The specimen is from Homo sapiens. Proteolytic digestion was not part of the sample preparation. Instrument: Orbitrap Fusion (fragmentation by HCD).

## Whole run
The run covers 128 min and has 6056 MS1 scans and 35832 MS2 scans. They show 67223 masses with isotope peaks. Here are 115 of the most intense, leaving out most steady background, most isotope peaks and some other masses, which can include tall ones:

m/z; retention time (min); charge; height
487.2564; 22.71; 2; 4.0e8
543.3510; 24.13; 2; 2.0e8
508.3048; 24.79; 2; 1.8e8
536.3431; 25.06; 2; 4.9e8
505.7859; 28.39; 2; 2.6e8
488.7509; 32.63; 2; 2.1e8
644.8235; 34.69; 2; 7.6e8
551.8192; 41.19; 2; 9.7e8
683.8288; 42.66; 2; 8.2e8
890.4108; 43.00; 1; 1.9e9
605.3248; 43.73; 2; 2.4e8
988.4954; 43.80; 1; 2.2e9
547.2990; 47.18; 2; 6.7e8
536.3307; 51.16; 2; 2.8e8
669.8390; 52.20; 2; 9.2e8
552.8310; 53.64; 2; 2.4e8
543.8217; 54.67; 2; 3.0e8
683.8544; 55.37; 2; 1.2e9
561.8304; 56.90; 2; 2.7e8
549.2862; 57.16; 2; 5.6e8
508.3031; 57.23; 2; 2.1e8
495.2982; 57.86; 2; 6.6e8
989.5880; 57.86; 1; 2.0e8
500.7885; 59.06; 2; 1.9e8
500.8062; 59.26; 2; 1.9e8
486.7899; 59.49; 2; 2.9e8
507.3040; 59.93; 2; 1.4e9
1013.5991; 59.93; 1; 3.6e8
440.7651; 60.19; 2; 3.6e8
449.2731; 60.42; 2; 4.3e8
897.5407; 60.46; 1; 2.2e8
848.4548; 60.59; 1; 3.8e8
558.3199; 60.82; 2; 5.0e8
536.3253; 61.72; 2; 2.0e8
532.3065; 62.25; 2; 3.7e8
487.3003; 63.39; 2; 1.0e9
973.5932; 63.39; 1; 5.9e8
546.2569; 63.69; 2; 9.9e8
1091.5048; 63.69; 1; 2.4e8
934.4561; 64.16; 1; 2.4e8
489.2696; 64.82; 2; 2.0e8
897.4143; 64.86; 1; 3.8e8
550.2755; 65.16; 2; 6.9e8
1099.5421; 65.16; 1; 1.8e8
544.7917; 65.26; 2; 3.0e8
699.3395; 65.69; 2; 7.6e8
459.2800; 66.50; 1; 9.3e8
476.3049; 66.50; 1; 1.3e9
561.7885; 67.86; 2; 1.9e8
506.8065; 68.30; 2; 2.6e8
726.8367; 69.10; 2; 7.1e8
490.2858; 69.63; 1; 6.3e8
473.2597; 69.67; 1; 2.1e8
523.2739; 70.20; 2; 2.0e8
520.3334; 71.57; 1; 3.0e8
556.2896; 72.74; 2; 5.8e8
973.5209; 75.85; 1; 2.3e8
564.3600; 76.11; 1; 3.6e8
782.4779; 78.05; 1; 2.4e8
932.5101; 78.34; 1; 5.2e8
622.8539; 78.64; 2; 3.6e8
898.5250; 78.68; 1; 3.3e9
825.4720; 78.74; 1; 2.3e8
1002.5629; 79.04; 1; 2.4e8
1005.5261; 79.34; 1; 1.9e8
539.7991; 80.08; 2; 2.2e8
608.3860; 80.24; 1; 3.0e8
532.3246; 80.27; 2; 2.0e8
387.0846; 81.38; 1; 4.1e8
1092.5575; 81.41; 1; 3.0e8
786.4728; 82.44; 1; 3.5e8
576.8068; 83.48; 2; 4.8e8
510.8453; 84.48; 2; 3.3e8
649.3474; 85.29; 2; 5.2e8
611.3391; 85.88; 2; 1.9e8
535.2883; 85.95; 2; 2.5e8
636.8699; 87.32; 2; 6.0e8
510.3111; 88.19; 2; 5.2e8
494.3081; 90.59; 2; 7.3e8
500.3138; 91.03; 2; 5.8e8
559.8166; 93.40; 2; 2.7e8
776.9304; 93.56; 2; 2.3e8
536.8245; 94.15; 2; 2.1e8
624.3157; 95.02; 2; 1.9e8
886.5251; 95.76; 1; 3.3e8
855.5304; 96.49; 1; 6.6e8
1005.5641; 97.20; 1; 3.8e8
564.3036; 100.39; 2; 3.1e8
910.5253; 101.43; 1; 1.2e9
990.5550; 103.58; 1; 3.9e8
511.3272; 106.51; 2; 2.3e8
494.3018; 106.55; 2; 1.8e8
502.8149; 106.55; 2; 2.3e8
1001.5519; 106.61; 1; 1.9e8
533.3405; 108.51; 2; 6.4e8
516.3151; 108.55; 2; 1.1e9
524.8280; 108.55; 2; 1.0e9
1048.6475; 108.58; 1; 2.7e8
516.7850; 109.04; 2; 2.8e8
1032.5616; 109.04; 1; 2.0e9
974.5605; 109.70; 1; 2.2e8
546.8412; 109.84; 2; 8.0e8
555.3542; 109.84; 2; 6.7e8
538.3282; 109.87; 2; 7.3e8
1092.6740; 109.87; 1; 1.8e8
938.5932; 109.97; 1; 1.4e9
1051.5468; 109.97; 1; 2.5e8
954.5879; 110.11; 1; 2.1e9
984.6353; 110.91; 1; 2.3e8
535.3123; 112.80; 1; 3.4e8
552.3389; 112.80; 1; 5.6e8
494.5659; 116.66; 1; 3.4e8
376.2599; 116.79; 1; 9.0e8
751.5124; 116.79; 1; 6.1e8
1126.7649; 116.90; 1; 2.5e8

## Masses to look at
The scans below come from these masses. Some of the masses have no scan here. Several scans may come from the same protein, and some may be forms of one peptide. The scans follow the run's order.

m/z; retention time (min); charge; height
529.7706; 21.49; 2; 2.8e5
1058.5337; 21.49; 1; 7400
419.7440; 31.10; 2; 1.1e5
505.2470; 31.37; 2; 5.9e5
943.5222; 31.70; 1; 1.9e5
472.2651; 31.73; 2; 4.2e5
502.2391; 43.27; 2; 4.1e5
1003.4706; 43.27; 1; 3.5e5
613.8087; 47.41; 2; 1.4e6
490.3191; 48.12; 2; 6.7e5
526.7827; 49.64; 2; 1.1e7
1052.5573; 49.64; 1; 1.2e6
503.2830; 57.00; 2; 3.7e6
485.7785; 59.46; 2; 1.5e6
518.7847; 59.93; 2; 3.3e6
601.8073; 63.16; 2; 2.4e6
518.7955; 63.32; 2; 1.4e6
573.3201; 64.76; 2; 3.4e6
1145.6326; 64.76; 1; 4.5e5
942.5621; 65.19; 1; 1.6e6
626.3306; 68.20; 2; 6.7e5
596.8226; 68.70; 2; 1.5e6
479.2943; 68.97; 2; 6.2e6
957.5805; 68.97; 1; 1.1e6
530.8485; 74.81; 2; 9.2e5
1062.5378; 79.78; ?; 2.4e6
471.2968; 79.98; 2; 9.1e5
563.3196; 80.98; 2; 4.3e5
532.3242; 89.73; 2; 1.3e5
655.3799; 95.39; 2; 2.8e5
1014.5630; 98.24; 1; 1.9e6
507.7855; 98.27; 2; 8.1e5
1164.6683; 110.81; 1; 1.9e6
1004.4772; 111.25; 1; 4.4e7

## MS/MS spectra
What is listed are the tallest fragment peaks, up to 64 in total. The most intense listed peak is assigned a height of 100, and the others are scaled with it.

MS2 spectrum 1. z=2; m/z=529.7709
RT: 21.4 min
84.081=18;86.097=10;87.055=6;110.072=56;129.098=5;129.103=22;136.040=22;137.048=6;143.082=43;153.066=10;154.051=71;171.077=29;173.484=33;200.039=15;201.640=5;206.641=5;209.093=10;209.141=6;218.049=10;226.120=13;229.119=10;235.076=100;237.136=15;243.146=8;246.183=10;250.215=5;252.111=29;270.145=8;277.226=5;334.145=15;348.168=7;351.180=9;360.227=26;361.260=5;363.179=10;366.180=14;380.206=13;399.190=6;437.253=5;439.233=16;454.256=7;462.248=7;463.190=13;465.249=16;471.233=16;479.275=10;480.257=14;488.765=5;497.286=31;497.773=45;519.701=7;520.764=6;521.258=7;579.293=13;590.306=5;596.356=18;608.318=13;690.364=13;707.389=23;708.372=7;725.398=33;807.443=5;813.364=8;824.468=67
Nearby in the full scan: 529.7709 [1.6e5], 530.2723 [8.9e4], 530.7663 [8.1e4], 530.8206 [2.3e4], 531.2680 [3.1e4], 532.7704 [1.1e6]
Top hit: SM[+15.9949]VEVHNKV, confident, 99%
Assignments:
  246.183 y2
  360.227 y3
  497.286 y4
  596.356 y5
  725.398 y6
  824.468 y7
  235.076 b2
  334.145 b3
  463.190 b4
  813.364 b7
  471.233 b8^2
  479.275 y4-H2O
  480.257 y4-NH3
  707.389 y6-H2O
  708.372 y6-NH3
  807.443 y7-NH3
  171.077 b2-CH4SO
  270.145 b3-CH4SO
  399.190 b4-CH4SO
  497.773 precursor-CH4SO^2
  520.764 precursor-H2O^2
  521.258 precursor-NH3^2
  209.141 internal VH-CO
  229.119 internal VE
  237.136 internal VH
  243.146 internal NK
  252.111 internal HN
  348.168 internal EVH-H2O
  351.180 internal VHN
  366.180 internal EVH
  380.206 internal HNK
  465.249 internal VEVH
  84.081 immonium K-NH3
  87.055 immonium N
  110.072 immonium H

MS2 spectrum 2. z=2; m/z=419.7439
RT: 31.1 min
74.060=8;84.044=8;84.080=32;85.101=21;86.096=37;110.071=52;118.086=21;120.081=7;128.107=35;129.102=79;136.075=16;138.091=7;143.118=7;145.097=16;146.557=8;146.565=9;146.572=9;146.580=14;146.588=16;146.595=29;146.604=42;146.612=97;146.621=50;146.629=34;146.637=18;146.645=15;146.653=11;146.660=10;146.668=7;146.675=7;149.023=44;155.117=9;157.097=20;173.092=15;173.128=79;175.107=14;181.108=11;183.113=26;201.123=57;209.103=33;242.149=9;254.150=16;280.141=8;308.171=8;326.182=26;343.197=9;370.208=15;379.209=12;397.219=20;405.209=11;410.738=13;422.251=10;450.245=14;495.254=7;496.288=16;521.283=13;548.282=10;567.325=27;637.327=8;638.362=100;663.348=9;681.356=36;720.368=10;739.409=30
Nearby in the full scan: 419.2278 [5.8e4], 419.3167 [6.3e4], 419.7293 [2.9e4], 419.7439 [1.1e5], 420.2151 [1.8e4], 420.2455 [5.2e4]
Top hit: VTAAVAHAV, confident, 99%
Assignments:
  118.086 y1
  326.182 y3
  397.219 y4
  496.288 y5
  567.325 y6
  638.362 y7
  739.409 y8
  370.208 y8^2
  201.123 b2
  343.197 b4
  308.171 y3-H2O
  379.209 y4-H2O
  183.113 b2-H2O
  254.150 b3-H2O
  173.128 a2
  410.738 precursor-H2O^2
  242.149 internal AAV
  280.141 internal AHA
  74.060 immonium T
  110.071 immonium H

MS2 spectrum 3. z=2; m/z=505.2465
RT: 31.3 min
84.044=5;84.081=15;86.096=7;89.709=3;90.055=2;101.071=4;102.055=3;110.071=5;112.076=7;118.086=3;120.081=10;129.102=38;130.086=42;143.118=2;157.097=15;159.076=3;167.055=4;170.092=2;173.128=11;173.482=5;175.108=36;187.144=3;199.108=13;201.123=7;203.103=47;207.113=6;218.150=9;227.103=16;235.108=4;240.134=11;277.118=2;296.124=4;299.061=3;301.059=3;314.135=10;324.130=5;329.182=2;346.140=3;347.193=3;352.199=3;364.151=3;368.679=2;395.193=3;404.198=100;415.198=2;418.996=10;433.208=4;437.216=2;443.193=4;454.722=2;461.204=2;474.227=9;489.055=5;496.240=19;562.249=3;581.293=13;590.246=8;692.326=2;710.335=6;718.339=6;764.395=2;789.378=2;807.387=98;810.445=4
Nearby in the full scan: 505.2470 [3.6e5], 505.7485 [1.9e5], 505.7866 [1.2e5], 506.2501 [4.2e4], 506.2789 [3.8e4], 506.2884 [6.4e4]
Top hit: TTPESFEKA, confident, 99%
Assignments:
  90.055 y1
  218.150 y2
  347.193 y3
  581.293 y5
  710.335 y6
  807.387 y7
  404.198 y7^2
  454.722 y8^2
  203.103 b2
  201.123 y2-NH3
  329.182 y3-H2O
  692.326 y6-H2O
  789.378 y7-H2O
  395.193 y7-H2O^2
  175.108 a2
  496.240 precursor-H2O^2
  199.108 internal TP
  207.113 internal SF-CO
  227.103 internal PE
  235.108 internal SF
  277.118 internal FE
  296.124 internal PES-H2O
  314.135 internal PES
  346.140 internal ESF-H2O
  364.151 internal ESF
  461.204 internal PESF
  590.246 internal PESFE
  718.339 internal PESFEK
  84.044 immonium E-H2O
  84.081 immonium K-NH3
  102.055 immonium E
  120.081 immonium F

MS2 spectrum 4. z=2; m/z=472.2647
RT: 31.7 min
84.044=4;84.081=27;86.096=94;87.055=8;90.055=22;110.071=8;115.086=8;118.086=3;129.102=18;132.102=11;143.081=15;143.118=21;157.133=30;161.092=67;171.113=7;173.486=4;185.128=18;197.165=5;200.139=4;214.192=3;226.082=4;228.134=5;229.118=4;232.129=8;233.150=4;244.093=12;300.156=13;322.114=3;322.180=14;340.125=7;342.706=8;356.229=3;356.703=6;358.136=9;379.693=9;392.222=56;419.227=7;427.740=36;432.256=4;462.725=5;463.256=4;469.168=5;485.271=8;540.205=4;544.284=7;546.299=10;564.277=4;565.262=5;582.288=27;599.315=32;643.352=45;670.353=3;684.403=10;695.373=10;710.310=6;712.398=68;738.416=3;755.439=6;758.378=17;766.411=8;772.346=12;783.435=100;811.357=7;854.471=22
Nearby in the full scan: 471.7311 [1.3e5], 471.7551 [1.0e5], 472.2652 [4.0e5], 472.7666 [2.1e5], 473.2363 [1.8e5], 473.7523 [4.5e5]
Top hit: KINENIAAA, confident, 99%
Assignments:
  90.055 y1
  161.092 y2
  232.129 y3
  356.229 b3
  485.271 b4
  599.315 b5
  712.398 b6
  356.703 b6^2
  783.435 b7
  392.222 b7^2
  854.471 b8
  427.740 b8^2
  143.081 y2-H2O
  582.288 b5-NH3
  695.373 b6-NH3
  766.411 b7-NH3
  419.227 b8-NH3^2
  214.192 a2
  684.403 a6
  755.439 a7
  463.256 precursor-H2O^2
  200.139 internal IN-CO
  226.082 internal NE-H2O
  228.134 internal IN
  244.093 internal NE
  340.125 internal NEN-H2O
  358.136 internal NEN
  84.044 immonium E-H2O
  84.081 immonium K-NH3
  86.096 immonium L/I
  87.055 immonium N
Likely co-fragmented peptide: ALDPNGTRV, 2+, precursor 471.75. Ions: y1 118.086, b2 185.128, b3 300.156, y4 432.256, y5 546.299, y6 643.352, y7 758.378

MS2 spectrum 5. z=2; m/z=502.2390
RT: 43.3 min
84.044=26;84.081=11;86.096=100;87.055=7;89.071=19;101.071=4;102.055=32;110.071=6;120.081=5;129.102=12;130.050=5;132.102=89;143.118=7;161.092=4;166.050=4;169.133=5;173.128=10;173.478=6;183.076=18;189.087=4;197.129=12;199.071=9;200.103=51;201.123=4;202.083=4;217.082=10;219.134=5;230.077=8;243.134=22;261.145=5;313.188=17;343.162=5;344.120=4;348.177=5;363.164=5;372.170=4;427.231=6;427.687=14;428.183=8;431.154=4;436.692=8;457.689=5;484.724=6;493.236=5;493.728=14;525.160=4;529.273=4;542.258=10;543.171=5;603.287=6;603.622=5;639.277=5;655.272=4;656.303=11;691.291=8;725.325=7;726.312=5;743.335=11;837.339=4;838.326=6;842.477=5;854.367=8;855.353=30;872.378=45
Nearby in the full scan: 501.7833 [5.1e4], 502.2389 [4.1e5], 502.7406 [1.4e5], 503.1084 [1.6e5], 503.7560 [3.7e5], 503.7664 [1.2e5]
Top hit: AQINDNSEL, confident, 99%
Assignments:
  132.102 y1
  261.145 y2
  348.177 y3
  691.291 y6
  200.103 b2
  313.188 b3
  427.231 b4
  542.258 b5
  656.303 b6
  743.335 b7
  872.378 b8
  243.134 y2-H2O
  183.076 b2-NH3
  639.277 b6-NH3
  725.325 b7-H2O
  726.312 b7-NH3
  854.367 b8-H2O
  855.353 b8-NH3
  493.236 precursor-H2O^2
  493.728 precursor-NH3^2
  189.087 internal SE-CO
  199.071 internal SE-H2O
  202.083 internal NS
  217.082 internal SE
  230.077 internal ND
  343.162 internal IND
  344.120 internal NDN
  431.154 internal NDNS
  84.044 immonium E-H2O
  86.096 immonium L/I
  87.055 immonium N
  101.071 immonium Q
  102.055 immonium E

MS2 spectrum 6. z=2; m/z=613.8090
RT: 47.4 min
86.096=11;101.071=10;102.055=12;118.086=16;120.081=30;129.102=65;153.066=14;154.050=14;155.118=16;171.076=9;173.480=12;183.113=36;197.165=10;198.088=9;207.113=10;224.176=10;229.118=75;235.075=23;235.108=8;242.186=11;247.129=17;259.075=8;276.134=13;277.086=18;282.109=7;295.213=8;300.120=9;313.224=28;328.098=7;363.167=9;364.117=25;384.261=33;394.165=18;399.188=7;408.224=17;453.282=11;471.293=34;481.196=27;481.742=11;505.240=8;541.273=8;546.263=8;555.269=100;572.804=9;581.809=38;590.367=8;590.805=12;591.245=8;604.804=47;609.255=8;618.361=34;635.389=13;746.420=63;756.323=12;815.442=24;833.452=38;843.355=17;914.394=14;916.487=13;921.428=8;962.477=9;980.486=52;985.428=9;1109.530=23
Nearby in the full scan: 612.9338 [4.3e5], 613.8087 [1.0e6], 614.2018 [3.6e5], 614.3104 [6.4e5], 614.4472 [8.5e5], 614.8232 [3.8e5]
Top hit: KLAASFQSM[+15.9949]EV, confident, 99%
Assignments:
  118.086 y1
  247.129 y2
  394.165 y3
  481.196 y4
  609.255 y5
  756.323 y6
  843.355 y7
  914.394 y8
  985.428 y9
  242.186 b2
  313.224 b3
  384.261 b4
  471.293 b5
  618.361 b6
  746.420 b7
  833.452 b8
  980.486 b9
  1109.530 b10
  555.269 b10^2
  229.118 y2-H2O
  591.245 y5-H2O
  921.428 y9-CH4SO
  224.176 b2-H2O
  295.213 b3-H2O
  453.282 b5-H2O
  815.442 b8-H2O
  408.224 b8-H2O^2
  916.487 b9-CH4SO
  962.477 b9-H2O
  481.742 b9-H2O^2
  546.263 b10-H2O^2
  590.367 a6
  581.809 precursor-CH4SO^2
  604.804 precursor-H2O^2
  207.113 internal SF-CO
  235.075 internal SM[+15.9949]
  235.108 internal SF
  259.075 internal M[+15.9949]E-H2O
  276.134 internal FQ
  277.086 internal M[+15.9949]E
  363.167 internal SFQ
  364.117 internal SM[+15.9949]E
  86.096 immonium L/I
  101.071 immonium Q
  102.055 immonium E
  120.081 immonium F

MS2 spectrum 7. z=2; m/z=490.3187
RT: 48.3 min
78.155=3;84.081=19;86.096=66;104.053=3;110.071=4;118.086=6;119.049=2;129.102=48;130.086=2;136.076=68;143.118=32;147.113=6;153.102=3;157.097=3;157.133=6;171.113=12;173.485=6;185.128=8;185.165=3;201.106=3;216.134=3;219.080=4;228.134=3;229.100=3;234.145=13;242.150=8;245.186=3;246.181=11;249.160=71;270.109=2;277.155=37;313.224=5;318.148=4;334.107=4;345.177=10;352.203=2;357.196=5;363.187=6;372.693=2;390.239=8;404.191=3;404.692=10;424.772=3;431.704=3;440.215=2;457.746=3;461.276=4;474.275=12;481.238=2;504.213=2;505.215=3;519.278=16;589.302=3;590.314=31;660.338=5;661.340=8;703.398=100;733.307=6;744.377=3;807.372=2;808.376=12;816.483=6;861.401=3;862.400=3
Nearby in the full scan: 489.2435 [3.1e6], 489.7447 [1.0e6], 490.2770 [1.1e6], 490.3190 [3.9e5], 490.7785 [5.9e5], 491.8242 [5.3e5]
Top hit: not identified
Part of the spectrum fits: GLM[+15.9949]ADPMKV, 2+, precursor 489.24. Ions: y1 118.086, b2 171.113, y2 246.181, b3 318.148, y4 474.275, b5 504.213, y5 589.302, y6 660.338, y7 807.372

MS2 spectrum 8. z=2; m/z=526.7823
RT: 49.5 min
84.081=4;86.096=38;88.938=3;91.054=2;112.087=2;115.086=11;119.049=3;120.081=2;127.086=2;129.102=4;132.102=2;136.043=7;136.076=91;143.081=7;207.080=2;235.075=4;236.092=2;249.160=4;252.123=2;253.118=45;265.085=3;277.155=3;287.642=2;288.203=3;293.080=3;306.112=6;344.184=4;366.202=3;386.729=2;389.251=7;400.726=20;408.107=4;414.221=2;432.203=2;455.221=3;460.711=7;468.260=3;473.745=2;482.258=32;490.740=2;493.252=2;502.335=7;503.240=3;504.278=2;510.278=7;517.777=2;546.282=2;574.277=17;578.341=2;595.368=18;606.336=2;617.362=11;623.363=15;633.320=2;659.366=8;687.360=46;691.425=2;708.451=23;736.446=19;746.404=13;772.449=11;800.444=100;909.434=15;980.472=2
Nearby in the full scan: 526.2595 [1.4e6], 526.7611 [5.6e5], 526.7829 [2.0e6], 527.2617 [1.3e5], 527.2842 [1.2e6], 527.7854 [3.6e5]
Top hit: RM[+15.9949]QAALLYA, confident, 99%
Assignments:
  253.118 y2
  366.202 y3
  432.203 b3
  503.240 b4
  252.123 b4^2
  574.277 b5
  287.642 b5^2
  687.360 b6
  344.184 b6^2
  800.444 b7
  400.726 b7^2
  482.258 b8^2
  510.278 b5-CH4SO
  623.363 b6-CH4SO
  736.446 b7-CH4SO
  473.745 b8-NH3^2
  546.282 a5
  659.366 a6
  772.449 a7
  517.777 precursor-H2O^2
  115.086 internal AA-CO
  143.081 internal AA
  249.160 internal LY-CO
  277.155 internal LY
  86.096 immonium L/I
  112.087 immonium R-NH3
  136.076 immonium Y

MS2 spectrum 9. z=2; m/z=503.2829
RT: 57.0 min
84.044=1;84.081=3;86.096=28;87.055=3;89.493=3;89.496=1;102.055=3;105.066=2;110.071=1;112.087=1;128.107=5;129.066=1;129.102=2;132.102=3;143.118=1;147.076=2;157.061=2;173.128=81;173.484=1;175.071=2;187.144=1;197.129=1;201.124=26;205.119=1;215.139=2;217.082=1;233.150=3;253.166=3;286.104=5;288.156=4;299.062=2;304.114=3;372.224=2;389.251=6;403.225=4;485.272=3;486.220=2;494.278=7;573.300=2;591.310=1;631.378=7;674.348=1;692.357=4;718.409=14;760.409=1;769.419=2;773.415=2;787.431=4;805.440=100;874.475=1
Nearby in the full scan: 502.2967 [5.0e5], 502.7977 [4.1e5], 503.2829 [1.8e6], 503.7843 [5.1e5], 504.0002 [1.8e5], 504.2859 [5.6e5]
Top hit: SISSEIRTL, confident, 99%
Assignments:
  132.102 y1
  233.150 y2
  389.251 y3
  631.378 y5
  718.409 y6
  805.440 y7
  403.225 y7^2
  201.124 b2
  288.156 b3
  773.415 b7
  215.139 y2-H2O
  372.224 y3-NH3
  787.431 y7-H2O
  486.220 b5-H2O
  173.128 a2
  494.278 precursor-H2O^2
  147.076 internal SS-CO
  157.061 internal SS-H2O
  175.071 internal SS
  217.082 internal SE
  286.104 internal SSE-H2O
  304.114 internal SSE
  84.044 immonium E-H2O
  86.096 immonium L/I
  102.055 immonium E
  112.087 immonium R-NH3

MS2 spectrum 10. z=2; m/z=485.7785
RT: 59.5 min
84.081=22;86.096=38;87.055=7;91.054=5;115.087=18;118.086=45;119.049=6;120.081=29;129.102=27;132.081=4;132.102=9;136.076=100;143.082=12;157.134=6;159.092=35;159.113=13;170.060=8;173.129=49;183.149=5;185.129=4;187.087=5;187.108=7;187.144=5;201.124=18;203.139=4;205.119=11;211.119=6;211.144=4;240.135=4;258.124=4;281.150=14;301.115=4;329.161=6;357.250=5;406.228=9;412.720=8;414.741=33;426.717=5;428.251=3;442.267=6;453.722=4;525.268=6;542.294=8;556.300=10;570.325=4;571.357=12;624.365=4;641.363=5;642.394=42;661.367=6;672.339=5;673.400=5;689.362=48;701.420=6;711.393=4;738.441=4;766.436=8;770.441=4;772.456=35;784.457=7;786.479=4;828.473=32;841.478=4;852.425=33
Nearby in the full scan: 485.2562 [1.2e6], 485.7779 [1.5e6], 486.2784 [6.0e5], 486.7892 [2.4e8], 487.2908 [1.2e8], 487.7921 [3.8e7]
Top hit: AAWARPLSV, confident, 99%
Assignments:
  118.086 y1
  205.119 y2
  571.357 y5
  642.394 y6
  828.473 y7
  414.741 y7^2
  143.082 b2
  329.161 b3
  556.300 b5
  766.436 b7
  187.108 y2-H2O
  406.228 y7-NH3^2
  115.087 a2
  738.441 a7
  86.096 immonium L/I
  159.092 immonium W

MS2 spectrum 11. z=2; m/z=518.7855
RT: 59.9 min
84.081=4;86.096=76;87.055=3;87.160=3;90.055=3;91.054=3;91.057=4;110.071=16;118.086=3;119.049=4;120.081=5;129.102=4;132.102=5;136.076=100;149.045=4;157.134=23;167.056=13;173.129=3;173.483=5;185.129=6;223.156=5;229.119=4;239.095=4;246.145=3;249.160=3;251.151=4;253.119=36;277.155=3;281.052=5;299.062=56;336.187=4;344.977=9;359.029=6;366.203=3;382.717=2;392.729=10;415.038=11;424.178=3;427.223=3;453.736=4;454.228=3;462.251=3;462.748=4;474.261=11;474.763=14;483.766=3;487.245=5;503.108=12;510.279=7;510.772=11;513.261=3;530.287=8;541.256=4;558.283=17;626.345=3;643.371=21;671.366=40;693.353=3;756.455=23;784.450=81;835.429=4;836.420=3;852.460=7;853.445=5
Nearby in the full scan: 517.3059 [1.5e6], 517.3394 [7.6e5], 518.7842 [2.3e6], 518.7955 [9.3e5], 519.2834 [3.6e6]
Relative to scan 8, this peptide measures about 15.99 Da lighter. Shared peaks include scan 8's y2 and y3. Shifted by that mass, divided by the ion's charge: scan 8's b4 to 487.245, b5 to 558.283, b6 to 671.366, b6^2 to 336.187, b7 to 784.450.
Top hit: RMQAALLYA, confident, 99%
Assignments:
  90.055 y1
  253.119 y2
  366.203 y3
  487.245 b4
  558.283 b5
  671.366 b6
  336.187 b6^2
  784.450 b7
  392.729 b7^2
  474.261 b8^2
  541.256 b5-NH3
  530.287 a5
  643.371 a6
  756.455 a7
  157.134 internal AL-CO
  185.129 internal AL
  249.160 internal LY-CO
  277.155 internal LY
  86.096 immonium L/I
  136.076 immonium Y

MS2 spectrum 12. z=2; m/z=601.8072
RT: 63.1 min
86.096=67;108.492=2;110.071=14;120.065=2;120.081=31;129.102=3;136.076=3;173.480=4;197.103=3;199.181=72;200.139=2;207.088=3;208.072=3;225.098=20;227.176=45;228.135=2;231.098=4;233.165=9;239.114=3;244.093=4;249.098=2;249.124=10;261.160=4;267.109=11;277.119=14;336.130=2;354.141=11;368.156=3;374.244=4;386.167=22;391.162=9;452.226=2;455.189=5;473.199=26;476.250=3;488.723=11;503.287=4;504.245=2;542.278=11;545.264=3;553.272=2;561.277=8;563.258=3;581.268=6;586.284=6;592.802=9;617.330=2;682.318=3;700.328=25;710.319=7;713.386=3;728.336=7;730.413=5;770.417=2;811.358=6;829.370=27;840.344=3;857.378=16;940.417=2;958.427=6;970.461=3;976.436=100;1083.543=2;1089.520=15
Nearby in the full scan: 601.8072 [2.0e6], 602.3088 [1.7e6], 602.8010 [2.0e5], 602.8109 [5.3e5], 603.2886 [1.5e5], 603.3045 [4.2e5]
Top hit: ILFENISHET, confident, 99%
Assignments:
  120.065 y1
  386.167 y3
  473.199 y4
  586.284 y5
  700.328 y6
  829.370 y7
  976.436 y8
  488.723 y8^2
  1089.520 y9
  545.264 y9^2
  227.176 b2
  374.244 b3
  503.287 b4
  617.330 b5
  730.413 b6
  1083.543 b9
  542.278 b9^2
  231.098 y2-H2O
  368.156 y3-H2O
  455.189 y4-H2O
  682.318 y6-H2O
  811.358 y7-H2O
  958.427 y8-H2O
  713.386 b6-NH3
  199.181 a2
  592.802 precursor-H2O^2
  197.103 internal SH-CO
  200.139 internal NI-CO
  207.088 internal SH-H2O
  225.098 internal SH
  228.135 internal NI
  233.165 internal LF-CO
  239.114 internal HE-CO
  244.093 internal EN
  249.098 internal HE-H2O
  249.124 internal FE-CO
  261.160 internal LF
  267.109 internal HE
  277.119 internal FE
  336.130 internal SHE-H2O
  354.141 internal SHE
  391.162 internal FEN
  452.226 internal NISH
  504.245 internal LFEN
  86.096 immonium L/I
  110.071 immonium H
  120.081 immonium F

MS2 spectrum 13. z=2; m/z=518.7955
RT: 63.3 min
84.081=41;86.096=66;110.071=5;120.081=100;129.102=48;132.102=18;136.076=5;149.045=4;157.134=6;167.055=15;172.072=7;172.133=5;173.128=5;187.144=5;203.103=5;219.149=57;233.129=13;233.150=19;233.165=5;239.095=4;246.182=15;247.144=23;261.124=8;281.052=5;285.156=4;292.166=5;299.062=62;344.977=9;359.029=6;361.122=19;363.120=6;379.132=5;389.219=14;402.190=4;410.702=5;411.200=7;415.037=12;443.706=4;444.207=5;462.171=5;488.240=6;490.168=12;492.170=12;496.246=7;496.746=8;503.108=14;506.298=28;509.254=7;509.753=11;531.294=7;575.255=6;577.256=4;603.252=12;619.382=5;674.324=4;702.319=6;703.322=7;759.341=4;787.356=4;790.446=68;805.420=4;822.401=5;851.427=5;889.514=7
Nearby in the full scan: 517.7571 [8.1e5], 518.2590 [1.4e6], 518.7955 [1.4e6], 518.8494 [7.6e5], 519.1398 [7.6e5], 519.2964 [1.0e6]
Top hit: FVGNLPYKV, confident, 99%
Assignments:
  246.182 y2
  506.298 y4
  619.382 y5
  790.446 y7
  889.514 y8
  247.144 b2
  531.294 b5
  219.149 a2
  172.072 internal GN
  233.129 internal PY-CO
  261.124 internal PY
  285.156 internal GNL
  292.166 internal YK
  389.219 internal PYK
  84.081 immonium K-NH3
  86.096 immonium L/I
  120.081 immonium F
  136.076 immonium Y

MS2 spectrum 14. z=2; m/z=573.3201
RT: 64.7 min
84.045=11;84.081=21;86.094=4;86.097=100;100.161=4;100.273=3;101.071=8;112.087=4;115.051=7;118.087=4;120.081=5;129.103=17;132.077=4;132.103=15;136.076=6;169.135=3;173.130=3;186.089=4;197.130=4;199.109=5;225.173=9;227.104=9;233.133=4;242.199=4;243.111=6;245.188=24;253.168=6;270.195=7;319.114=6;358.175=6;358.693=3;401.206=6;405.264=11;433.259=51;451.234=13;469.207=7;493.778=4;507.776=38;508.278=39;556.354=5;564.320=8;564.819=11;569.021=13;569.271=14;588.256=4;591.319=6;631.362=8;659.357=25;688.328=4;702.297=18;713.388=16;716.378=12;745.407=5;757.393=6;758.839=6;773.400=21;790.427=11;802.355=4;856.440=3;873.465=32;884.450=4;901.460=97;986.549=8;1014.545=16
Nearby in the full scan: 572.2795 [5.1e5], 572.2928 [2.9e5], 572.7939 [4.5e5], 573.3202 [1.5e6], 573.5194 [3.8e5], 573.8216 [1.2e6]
Top hit: RLYPEGGQLL, confident, 99%
Assignments:
  132.103 y1
  245.188 y2
  713.388 y7
  270.195 b2
  433.259 b3
  659.357 b5
  716.378 b6
  358.693 b6^2
  773.400 b7
  901.460 b8
  451.234 b8^2
  1014.545 b9
  507.776 b9^2
  253.168 b2-NH3
  242.199 a2
  405.264 a3
  631.362 a5
  745.407 a7
  873.465 a8
  986.549 a9
  564.320 precursor-H2O^2
  115.051 internal GG
  186.089 internal GQ
  199.109 internal PE-CO
  227.104 internal PE
  243.111 internal GGQ
  469.207 internal PEGGQ
  84.045 immonium E-H2O
  86.097 immonium L/I
  101.071 immonium Q
  112.087 immonium R-NH3
  136.076 immonium Y
  508.278 b9^2 13C
  564.819 precursor-H2O^2 13C

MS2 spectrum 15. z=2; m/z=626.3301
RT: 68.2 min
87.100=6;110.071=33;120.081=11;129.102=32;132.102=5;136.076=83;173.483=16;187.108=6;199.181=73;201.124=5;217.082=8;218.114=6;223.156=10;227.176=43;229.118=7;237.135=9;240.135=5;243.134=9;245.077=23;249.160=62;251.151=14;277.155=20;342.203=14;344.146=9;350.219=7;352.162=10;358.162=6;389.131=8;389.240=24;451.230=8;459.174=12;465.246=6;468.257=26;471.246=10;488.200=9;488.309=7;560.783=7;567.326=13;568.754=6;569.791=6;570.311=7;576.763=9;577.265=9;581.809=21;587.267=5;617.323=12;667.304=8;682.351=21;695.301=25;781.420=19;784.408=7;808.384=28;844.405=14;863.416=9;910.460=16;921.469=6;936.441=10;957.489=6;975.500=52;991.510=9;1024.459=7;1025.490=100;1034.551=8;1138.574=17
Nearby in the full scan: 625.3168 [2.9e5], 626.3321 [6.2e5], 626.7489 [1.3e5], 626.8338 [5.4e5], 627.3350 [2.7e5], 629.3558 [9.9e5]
Top hit: ILDEVDVHIQA, probable, 90%
Assignments:
  218.114 y2
  468.257 y4
  567.326 y5
  682.351 y6
  781.420 y7
  910.460 y8
  1025.490 y9
  1138.574 y10
  569.791 y10^2
  227.176 b2
  342.203 b3
  471.246 b4
  570.311 b5
  784.408 b7
  921.469 b8
  1034.551 b9
  581.809 b10^2
  451.230 y4-NH3
  560.783 y10-H2O^2
  199.181 a2
  617.323 precursor-H2O^2
  201.124 internal LD-CO
  217.082 internal DE-CO
  223.156 internal HI-CO
  229.118 internal LD
  237.135 internal VH
  245.077 internal DE
  251.151 internal HI
  344.146 internal DEV
  350.219 internal VHI
  352.162 internal DVH
  358.162 internal LDE
  459.174 internal DEVD
  465.246 internal DVHI
  110.071 immonium H

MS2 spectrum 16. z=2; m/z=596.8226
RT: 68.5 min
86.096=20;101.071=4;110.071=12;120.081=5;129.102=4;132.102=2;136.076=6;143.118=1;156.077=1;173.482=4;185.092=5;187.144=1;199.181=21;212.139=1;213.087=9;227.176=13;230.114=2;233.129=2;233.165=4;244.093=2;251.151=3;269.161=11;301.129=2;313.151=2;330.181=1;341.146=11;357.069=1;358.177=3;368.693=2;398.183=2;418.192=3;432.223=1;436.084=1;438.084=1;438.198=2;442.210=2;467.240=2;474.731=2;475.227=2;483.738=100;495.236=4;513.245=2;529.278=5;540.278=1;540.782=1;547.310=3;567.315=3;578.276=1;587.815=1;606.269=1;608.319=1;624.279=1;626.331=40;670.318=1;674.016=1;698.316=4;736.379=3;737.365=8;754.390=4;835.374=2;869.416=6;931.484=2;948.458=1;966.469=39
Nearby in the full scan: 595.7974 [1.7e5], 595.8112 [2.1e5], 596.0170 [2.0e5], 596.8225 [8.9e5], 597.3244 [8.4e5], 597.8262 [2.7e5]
Top hit: LLPDQPPYHL, confident, 99%
Assignments:
  132.102 y1
  269.161 y2
  432.223 y3
  529.278 y4
  626.331 y5
  754.390 y6
  869.416 y7
  966.469 y8
  483.738 y8^2
  540.278 y9^2
  227.176 b2
  567.315 b5
  251.151 y2-H2O
  737.365 y6-NH3
  948.458 y8-H2O
  474.731 y8-H2O^2
  475.227 y8-NH3^2
  199.181 a2
  587.815 precursor-H2O^2
  185.092 internal PD-CO
  213.087 internal PD
  244.093 internal DQ
  301.129 internal YH
  341.146 internal PDQ
  358.177 internal PPY
  398.183 internal PYH
  438.198 internal PDQP
  495.236 internal PPYH
  698.316 internal PDQPPY
  86.096 immonium L/I
  101.071 immonium Q
  110.071 immonium H
  136.076 immonium Y
  540.782 y9^2 13C

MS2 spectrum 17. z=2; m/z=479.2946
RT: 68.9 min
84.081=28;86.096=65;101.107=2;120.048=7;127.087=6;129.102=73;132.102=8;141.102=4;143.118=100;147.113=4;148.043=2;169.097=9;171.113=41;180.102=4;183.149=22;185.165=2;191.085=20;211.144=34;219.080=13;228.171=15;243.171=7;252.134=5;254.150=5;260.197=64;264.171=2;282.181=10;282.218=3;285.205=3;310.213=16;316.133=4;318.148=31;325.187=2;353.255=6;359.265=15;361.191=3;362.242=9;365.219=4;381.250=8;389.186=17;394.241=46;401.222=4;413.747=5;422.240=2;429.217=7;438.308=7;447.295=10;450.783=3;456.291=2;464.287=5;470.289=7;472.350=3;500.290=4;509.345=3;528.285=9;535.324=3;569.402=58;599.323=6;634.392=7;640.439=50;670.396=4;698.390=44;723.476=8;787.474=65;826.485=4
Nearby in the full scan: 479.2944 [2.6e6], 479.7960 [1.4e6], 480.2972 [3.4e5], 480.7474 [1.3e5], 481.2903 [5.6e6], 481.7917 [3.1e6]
Top hit: GLM[+15.9949]APLVKL, confident, 99%
Assignments:
  132.102 y1
  260.197 y2
  359.265 y3
  472.350 y4
  569.402 y5
  285.205 y5^2
  640.439 y6
  787.474 y7
  394.241 y7^2
  450.783 y8^2
  171.113 b2
  318.148 b3
  389.186 b4
  599.323 b6
  698.390 b7
  826.485 b8
  413.747 b8^2
  243.171 y2-NH3
  723.476 y7-CH4SO
  362.242 y7-CH4SO^2
  254.150 b3-CH4SO
  325.187 b4-CH4SO
  422.240 b5-CH4SO
  535.324 b6-CH4SO
  634.392 b7-CH4SO
  143.118 a2
  361.191 a4
  670.396 a7
  447.295 precursor-CH4SO^2
  470.289 precursor-H2O^2
  141.102 internal AP-CO
  169.097 internal AP
  183.149 internal PL-CO
  191.085 internal M[+15.9949]A-CO
  211.144 internal PL
  219.080 internal M[+15.9949]A
  228.171 internal VK
  282.181 internal APL
  310.213 internal PLV
  316.133 internal M[+15.9949]AP
  381.250 internal APLV
  429.217 internal LM[+15.9949]AP
  438.308 internal PLVK
  84.081 immonium K-NH3
  86.096 immonium L/I
  101.107 immonium K

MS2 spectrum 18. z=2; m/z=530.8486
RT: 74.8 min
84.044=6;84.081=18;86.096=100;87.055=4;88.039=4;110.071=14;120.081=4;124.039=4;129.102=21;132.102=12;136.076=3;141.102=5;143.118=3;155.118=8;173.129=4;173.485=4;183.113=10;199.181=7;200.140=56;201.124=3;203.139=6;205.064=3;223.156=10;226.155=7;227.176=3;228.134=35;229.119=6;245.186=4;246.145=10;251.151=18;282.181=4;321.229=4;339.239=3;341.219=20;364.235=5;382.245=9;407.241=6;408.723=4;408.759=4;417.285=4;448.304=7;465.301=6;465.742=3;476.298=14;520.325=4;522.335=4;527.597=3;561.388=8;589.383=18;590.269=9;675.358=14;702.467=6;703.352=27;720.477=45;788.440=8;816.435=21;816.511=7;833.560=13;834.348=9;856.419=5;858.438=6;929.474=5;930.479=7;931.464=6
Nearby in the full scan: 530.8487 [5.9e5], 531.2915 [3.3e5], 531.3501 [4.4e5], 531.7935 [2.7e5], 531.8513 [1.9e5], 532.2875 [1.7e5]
Top hit: NLLPKLHII, confident, 99%
Assignments:
  132.102 y1
  245.186 y2
  382.245 y3
  720.477 y6
  833.560 y7
  417.285 y7^2
  228.134 b2
  341.219 b3
  816.511 b7
  408.759 b7^2
  465.301 b8^2
  227.176 y2-H2O
  364.235 y3-H2O
  87.055 a1
  200.140 a2
  522.335 precursor-NH3^2
  223.156 internal LH-CO
  226.155 internal PK
  251.151 internal LH
  339.239 internal LPK
  476.298 internal PKLH
  589.383 internal PKLHI
  84.081 immonium K-NH3
  86.096 immonium L/I
  110.071 immonium H

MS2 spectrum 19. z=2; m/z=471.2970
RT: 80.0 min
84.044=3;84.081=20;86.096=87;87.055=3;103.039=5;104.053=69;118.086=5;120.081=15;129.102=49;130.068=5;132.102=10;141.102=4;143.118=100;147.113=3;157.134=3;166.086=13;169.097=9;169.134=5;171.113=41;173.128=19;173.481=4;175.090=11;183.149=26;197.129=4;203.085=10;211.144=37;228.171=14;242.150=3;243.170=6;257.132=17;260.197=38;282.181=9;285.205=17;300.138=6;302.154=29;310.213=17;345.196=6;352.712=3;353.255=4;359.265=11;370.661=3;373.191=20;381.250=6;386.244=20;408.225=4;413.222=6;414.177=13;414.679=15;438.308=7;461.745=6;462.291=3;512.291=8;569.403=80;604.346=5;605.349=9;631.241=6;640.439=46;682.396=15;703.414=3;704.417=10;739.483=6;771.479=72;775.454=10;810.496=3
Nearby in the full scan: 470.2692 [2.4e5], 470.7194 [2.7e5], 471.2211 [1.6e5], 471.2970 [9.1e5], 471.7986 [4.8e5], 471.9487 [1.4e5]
Relative to scan 17, this peptide measures about 16.00 Da lighter. Recurring here: scan 17's b2, y1, y2, y3, y5, y5^2 and y6. Moved by the same mass: that scan's b3 to 302.154, b4 to 373.191, b7 to 682.396, b8 to 810.496, y7 to 771.479.
Top hit: GLMAPLVKL, confident, 99%
Assignments:
  132.102 y1
  260.197 y2
  359.265 y3
  569.403 y5
  285.205 y5^2
  640.439 y6
  771.479 y7
  386.244 y7^2
  171.113 b2
  302.154 b3
  373.191 b4
  682.396 b7
  810.496 b8
  243.170 y2-NH3
  143.118 a2
  345.196 a4
  462.291 precursor-H2O^2
  141.102 internal AP-CO
  169.097 internal AP
  175.090 internal MA-CO
  183.149 internal PL-CO
  203.085 internal MA
  211.144 internal PL
  228.171 internal VK
  282.181 internal APL
  300.138 internal MAP
  310.213 internal PLV
  381.250 internal APLV
  413.222 internal LMAP
  438.308 internal PLVK
  84.081 immonium K-NH3
  86.096 immonium L/I
  104.053 immonium M

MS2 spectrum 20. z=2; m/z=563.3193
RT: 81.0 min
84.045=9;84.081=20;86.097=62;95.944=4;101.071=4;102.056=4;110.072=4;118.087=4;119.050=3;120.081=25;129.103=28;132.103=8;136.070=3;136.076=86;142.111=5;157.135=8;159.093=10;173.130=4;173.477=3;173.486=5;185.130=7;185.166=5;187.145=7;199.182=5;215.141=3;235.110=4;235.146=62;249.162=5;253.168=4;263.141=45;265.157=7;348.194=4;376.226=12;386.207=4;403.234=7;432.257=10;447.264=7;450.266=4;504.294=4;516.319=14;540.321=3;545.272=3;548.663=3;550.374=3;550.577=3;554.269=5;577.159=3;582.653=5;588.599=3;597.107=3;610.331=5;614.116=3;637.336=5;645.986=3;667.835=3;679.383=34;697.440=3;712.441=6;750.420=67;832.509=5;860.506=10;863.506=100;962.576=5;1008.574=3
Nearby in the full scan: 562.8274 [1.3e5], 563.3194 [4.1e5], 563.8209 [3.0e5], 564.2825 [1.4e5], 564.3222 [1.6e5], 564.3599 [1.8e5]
Top hit: YVIAYIRDL, confident, 99%
Assignments:
  132.103 y1
  403.234 y3
  516.319 y4
  679.383 y5
  750.420 y6
  863.506 y7
  432.257 y7^2
  962.576 y8
  263.141 b2
  376.226 b3
  447.264 b4
  610.331 b5
  386.207 y3-NH3
  235.146 a2
  157.135 internal IA-CO
  185.130 internal IA
  235.110 internal AY
  348.194 internal IAY
  504.294 internal AYIR
  86.097 immonium L/I
  136.076 immonium Y

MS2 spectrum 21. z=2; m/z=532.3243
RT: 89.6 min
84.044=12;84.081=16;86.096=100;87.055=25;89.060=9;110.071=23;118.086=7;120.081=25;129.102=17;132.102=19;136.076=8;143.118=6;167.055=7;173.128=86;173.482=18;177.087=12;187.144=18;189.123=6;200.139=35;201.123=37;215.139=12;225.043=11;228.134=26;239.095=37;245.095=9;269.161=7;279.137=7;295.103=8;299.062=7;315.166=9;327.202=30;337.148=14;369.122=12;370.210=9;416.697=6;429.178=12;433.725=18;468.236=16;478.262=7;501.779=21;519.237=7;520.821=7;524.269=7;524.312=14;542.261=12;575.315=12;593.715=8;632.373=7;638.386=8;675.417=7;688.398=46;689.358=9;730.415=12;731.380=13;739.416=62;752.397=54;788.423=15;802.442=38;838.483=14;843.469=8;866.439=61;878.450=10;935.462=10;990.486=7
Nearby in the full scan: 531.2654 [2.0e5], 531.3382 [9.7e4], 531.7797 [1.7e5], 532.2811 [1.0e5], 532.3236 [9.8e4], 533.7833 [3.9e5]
Top hit: no peptide assigned

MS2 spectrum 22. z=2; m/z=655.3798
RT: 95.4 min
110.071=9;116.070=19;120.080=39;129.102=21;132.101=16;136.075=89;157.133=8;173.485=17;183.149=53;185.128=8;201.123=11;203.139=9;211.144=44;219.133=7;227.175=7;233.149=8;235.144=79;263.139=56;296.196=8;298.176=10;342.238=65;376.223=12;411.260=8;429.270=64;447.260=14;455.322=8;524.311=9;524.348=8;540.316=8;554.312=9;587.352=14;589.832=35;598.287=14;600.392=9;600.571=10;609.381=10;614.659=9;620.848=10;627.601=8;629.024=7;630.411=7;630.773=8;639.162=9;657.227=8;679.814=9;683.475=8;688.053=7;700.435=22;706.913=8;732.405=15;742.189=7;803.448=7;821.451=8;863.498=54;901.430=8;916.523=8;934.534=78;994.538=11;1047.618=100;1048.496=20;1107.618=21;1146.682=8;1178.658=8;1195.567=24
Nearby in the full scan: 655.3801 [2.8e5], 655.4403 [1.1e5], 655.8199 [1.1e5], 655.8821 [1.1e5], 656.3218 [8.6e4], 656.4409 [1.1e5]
Compared with scan 20, the neutral mass is about 184.12 Da heavier. The peaks in common include that scan's b2, b3, b4 and y1. Moved by the same mass: that scan's y3 to 587.352 (y5 here), y4 to 700.435 (y6 here), y5 to 863.498 (y7 here), y6 to 934.534 (y8 here), y7 to 1047.618 (y9 here).
Top hit: YVIAYIRDLAL, confident, 99%
Assignments:
  132.101 y1
  203.139 y2
  587.352 y5
  700.435 y6
  863.498 y7
  934.534 y8
  1047.618 y9
  524.311 y9^2
  1146.682 y10
  263.139 b2
  376.223 b3
  447.260 b4
  994.538 b8
  1107.618 b9
  554.312 b9^2
  1178.658 b10
  589.832 b10^2
  185.128 y2-H2O
  916.523 y8-H2O
  235.144 a2
  136.075 immonium Y

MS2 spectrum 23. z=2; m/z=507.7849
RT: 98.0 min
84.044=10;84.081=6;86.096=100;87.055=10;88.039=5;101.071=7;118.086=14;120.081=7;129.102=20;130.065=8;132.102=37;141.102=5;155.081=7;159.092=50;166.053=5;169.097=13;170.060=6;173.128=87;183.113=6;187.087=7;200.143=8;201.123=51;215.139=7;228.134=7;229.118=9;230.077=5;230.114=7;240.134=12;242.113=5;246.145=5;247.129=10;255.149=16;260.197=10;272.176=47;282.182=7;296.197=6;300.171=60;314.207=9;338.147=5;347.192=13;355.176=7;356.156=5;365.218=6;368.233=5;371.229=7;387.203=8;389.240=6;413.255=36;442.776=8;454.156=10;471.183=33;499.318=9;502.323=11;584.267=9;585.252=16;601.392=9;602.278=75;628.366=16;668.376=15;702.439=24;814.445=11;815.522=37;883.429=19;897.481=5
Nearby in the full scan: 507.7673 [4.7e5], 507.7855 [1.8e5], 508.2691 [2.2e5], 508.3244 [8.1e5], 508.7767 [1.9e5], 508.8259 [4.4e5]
Top hit: SIWPALTQV, confident, 99%
Assignments:
  118.086 y1
  246.145 y2
  347.192 y3
  628.366 y6
  814.445 y7
  201.123 b2
  387.203 b3
  668.376 b6
  897.481 b8
  228.134 y2-H2O
  229.118 y2-NH3
  183.113 b2-H2O
  173.128 a2
  282.182 internal PAL
  355.176 internal WPA
  84.044 immonium Q-NH3
  86.096 immonium L/I
  101.071 immonium Q
  159.092 immonium W
Likely co-fragmented peptide: SLLTVIEKL, 2+, precursor 508.32. Ions: y1 132.102, y2 260.197, b3 314.207, y3 389.240, y4 502.323, y5 601.392, y6 702.439, y7 815.522

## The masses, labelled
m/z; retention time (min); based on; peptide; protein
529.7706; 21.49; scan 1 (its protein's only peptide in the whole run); SM[+15.9949]VEVHNKV; GTPBP6 (rests on one peptide)
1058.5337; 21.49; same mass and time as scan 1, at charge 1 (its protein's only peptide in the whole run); SM[+15.9949]VEVHNKV; GTPBP6 (rests on one peptide)
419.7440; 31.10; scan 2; VTAAVAHAV; CHERP
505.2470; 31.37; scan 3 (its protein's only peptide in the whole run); TTPESFEKA; AKAP12 (rests on one peptide)
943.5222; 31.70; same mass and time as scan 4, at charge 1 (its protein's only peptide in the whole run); KINENIAAA; BAZ2B (rests on one peptide)
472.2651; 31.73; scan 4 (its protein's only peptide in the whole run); KINENIAAA; BAZ2B (rests on one peptide)
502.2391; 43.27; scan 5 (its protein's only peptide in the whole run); AQINDNSEL; MYNN (rests on one peptide)
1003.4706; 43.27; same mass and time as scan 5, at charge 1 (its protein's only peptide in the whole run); AQINDNSEL; MYNN (rests on one peptide)
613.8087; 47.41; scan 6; KLAASFQSM[+15.9949]EV; RRAGA (or a close relative)
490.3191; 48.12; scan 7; unknown; -
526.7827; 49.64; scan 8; RM[+15.9949]QAALLYA; SESN2
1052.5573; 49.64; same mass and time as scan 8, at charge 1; RM[+15.9949]QAALLYA; SESN2
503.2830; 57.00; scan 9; SISSEIRTL; VPS52
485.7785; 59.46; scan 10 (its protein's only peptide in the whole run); AAWARPLSV; POFUT1 (rests on one peptide)
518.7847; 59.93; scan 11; RMQAALLYA; SESN2
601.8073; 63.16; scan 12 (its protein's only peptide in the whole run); ILFENISHET; CLEC16A (rests on one peptide)
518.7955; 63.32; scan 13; FVGNLPYKV; RBM34
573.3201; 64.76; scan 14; RLYPEGGQLL; SESN2
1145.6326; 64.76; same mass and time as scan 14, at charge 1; RLYPEGGQLL; SESN2
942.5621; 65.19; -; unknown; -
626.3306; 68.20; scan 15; ILDEVDVHIQA; VPS52
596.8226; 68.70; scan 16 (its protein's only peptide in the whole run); LLPDQPPYHL; UBE2L6 (rests on one peptide)
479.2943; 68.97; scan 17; GLM[+15.9949]APLVKL; CHERP
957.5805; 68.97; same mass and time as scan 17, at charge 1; GLM[+15.9949]APLVKL; CHERP
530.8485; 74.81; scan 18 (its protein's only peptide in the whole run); NLLPKLHII; CLIC6 (rests on one peptide)
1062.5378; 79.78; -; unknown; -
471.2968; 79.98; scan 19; GLMAPLVKL; CHERP
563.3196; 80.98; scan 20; YVIAYIRDL; AGPS
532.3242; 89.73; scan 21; unknown; -
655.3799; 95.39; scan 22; YVIAYIRDLAL; AGPS
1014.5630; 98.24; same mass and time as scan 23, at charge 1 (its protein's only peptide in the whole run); SIWPALTQV; ZBED6 (rests on one peptide)
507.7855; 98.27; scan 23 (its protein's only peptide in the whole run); SIWPALTQV; ZBED6 (rests on one peptide)
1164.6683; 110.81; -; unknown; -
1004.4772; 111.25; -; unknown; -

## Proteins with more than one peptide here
- Scans 2, 17 and 19: 2 peptides of Calcium homeostasis endoplasmic reticulum protein (CHERP, Q8IWX8). These scans cover residues 131-139 and 653-661 of its 916 residues.
- Scans 8, 11 and 14: 2 peptides of Sestrin-2 (SESN2, P58004). These scans cover residues 354-363 and 463-471 of its 480 residues.
- Scans 9 and 15: 2 peptides of Vacuolar protein sorting-associated protein 52 homolog (VPS52, Q8N1B4). These scans cover residues 53-63 and 139-147 of its 723 residues.
- Scans 20 and 22: 2 peptides of Alkyldihydroxyacetonephosphate synthase, peroxisomal (AGPS, O00116). These scans cover residues 509-519 of its 658 residues.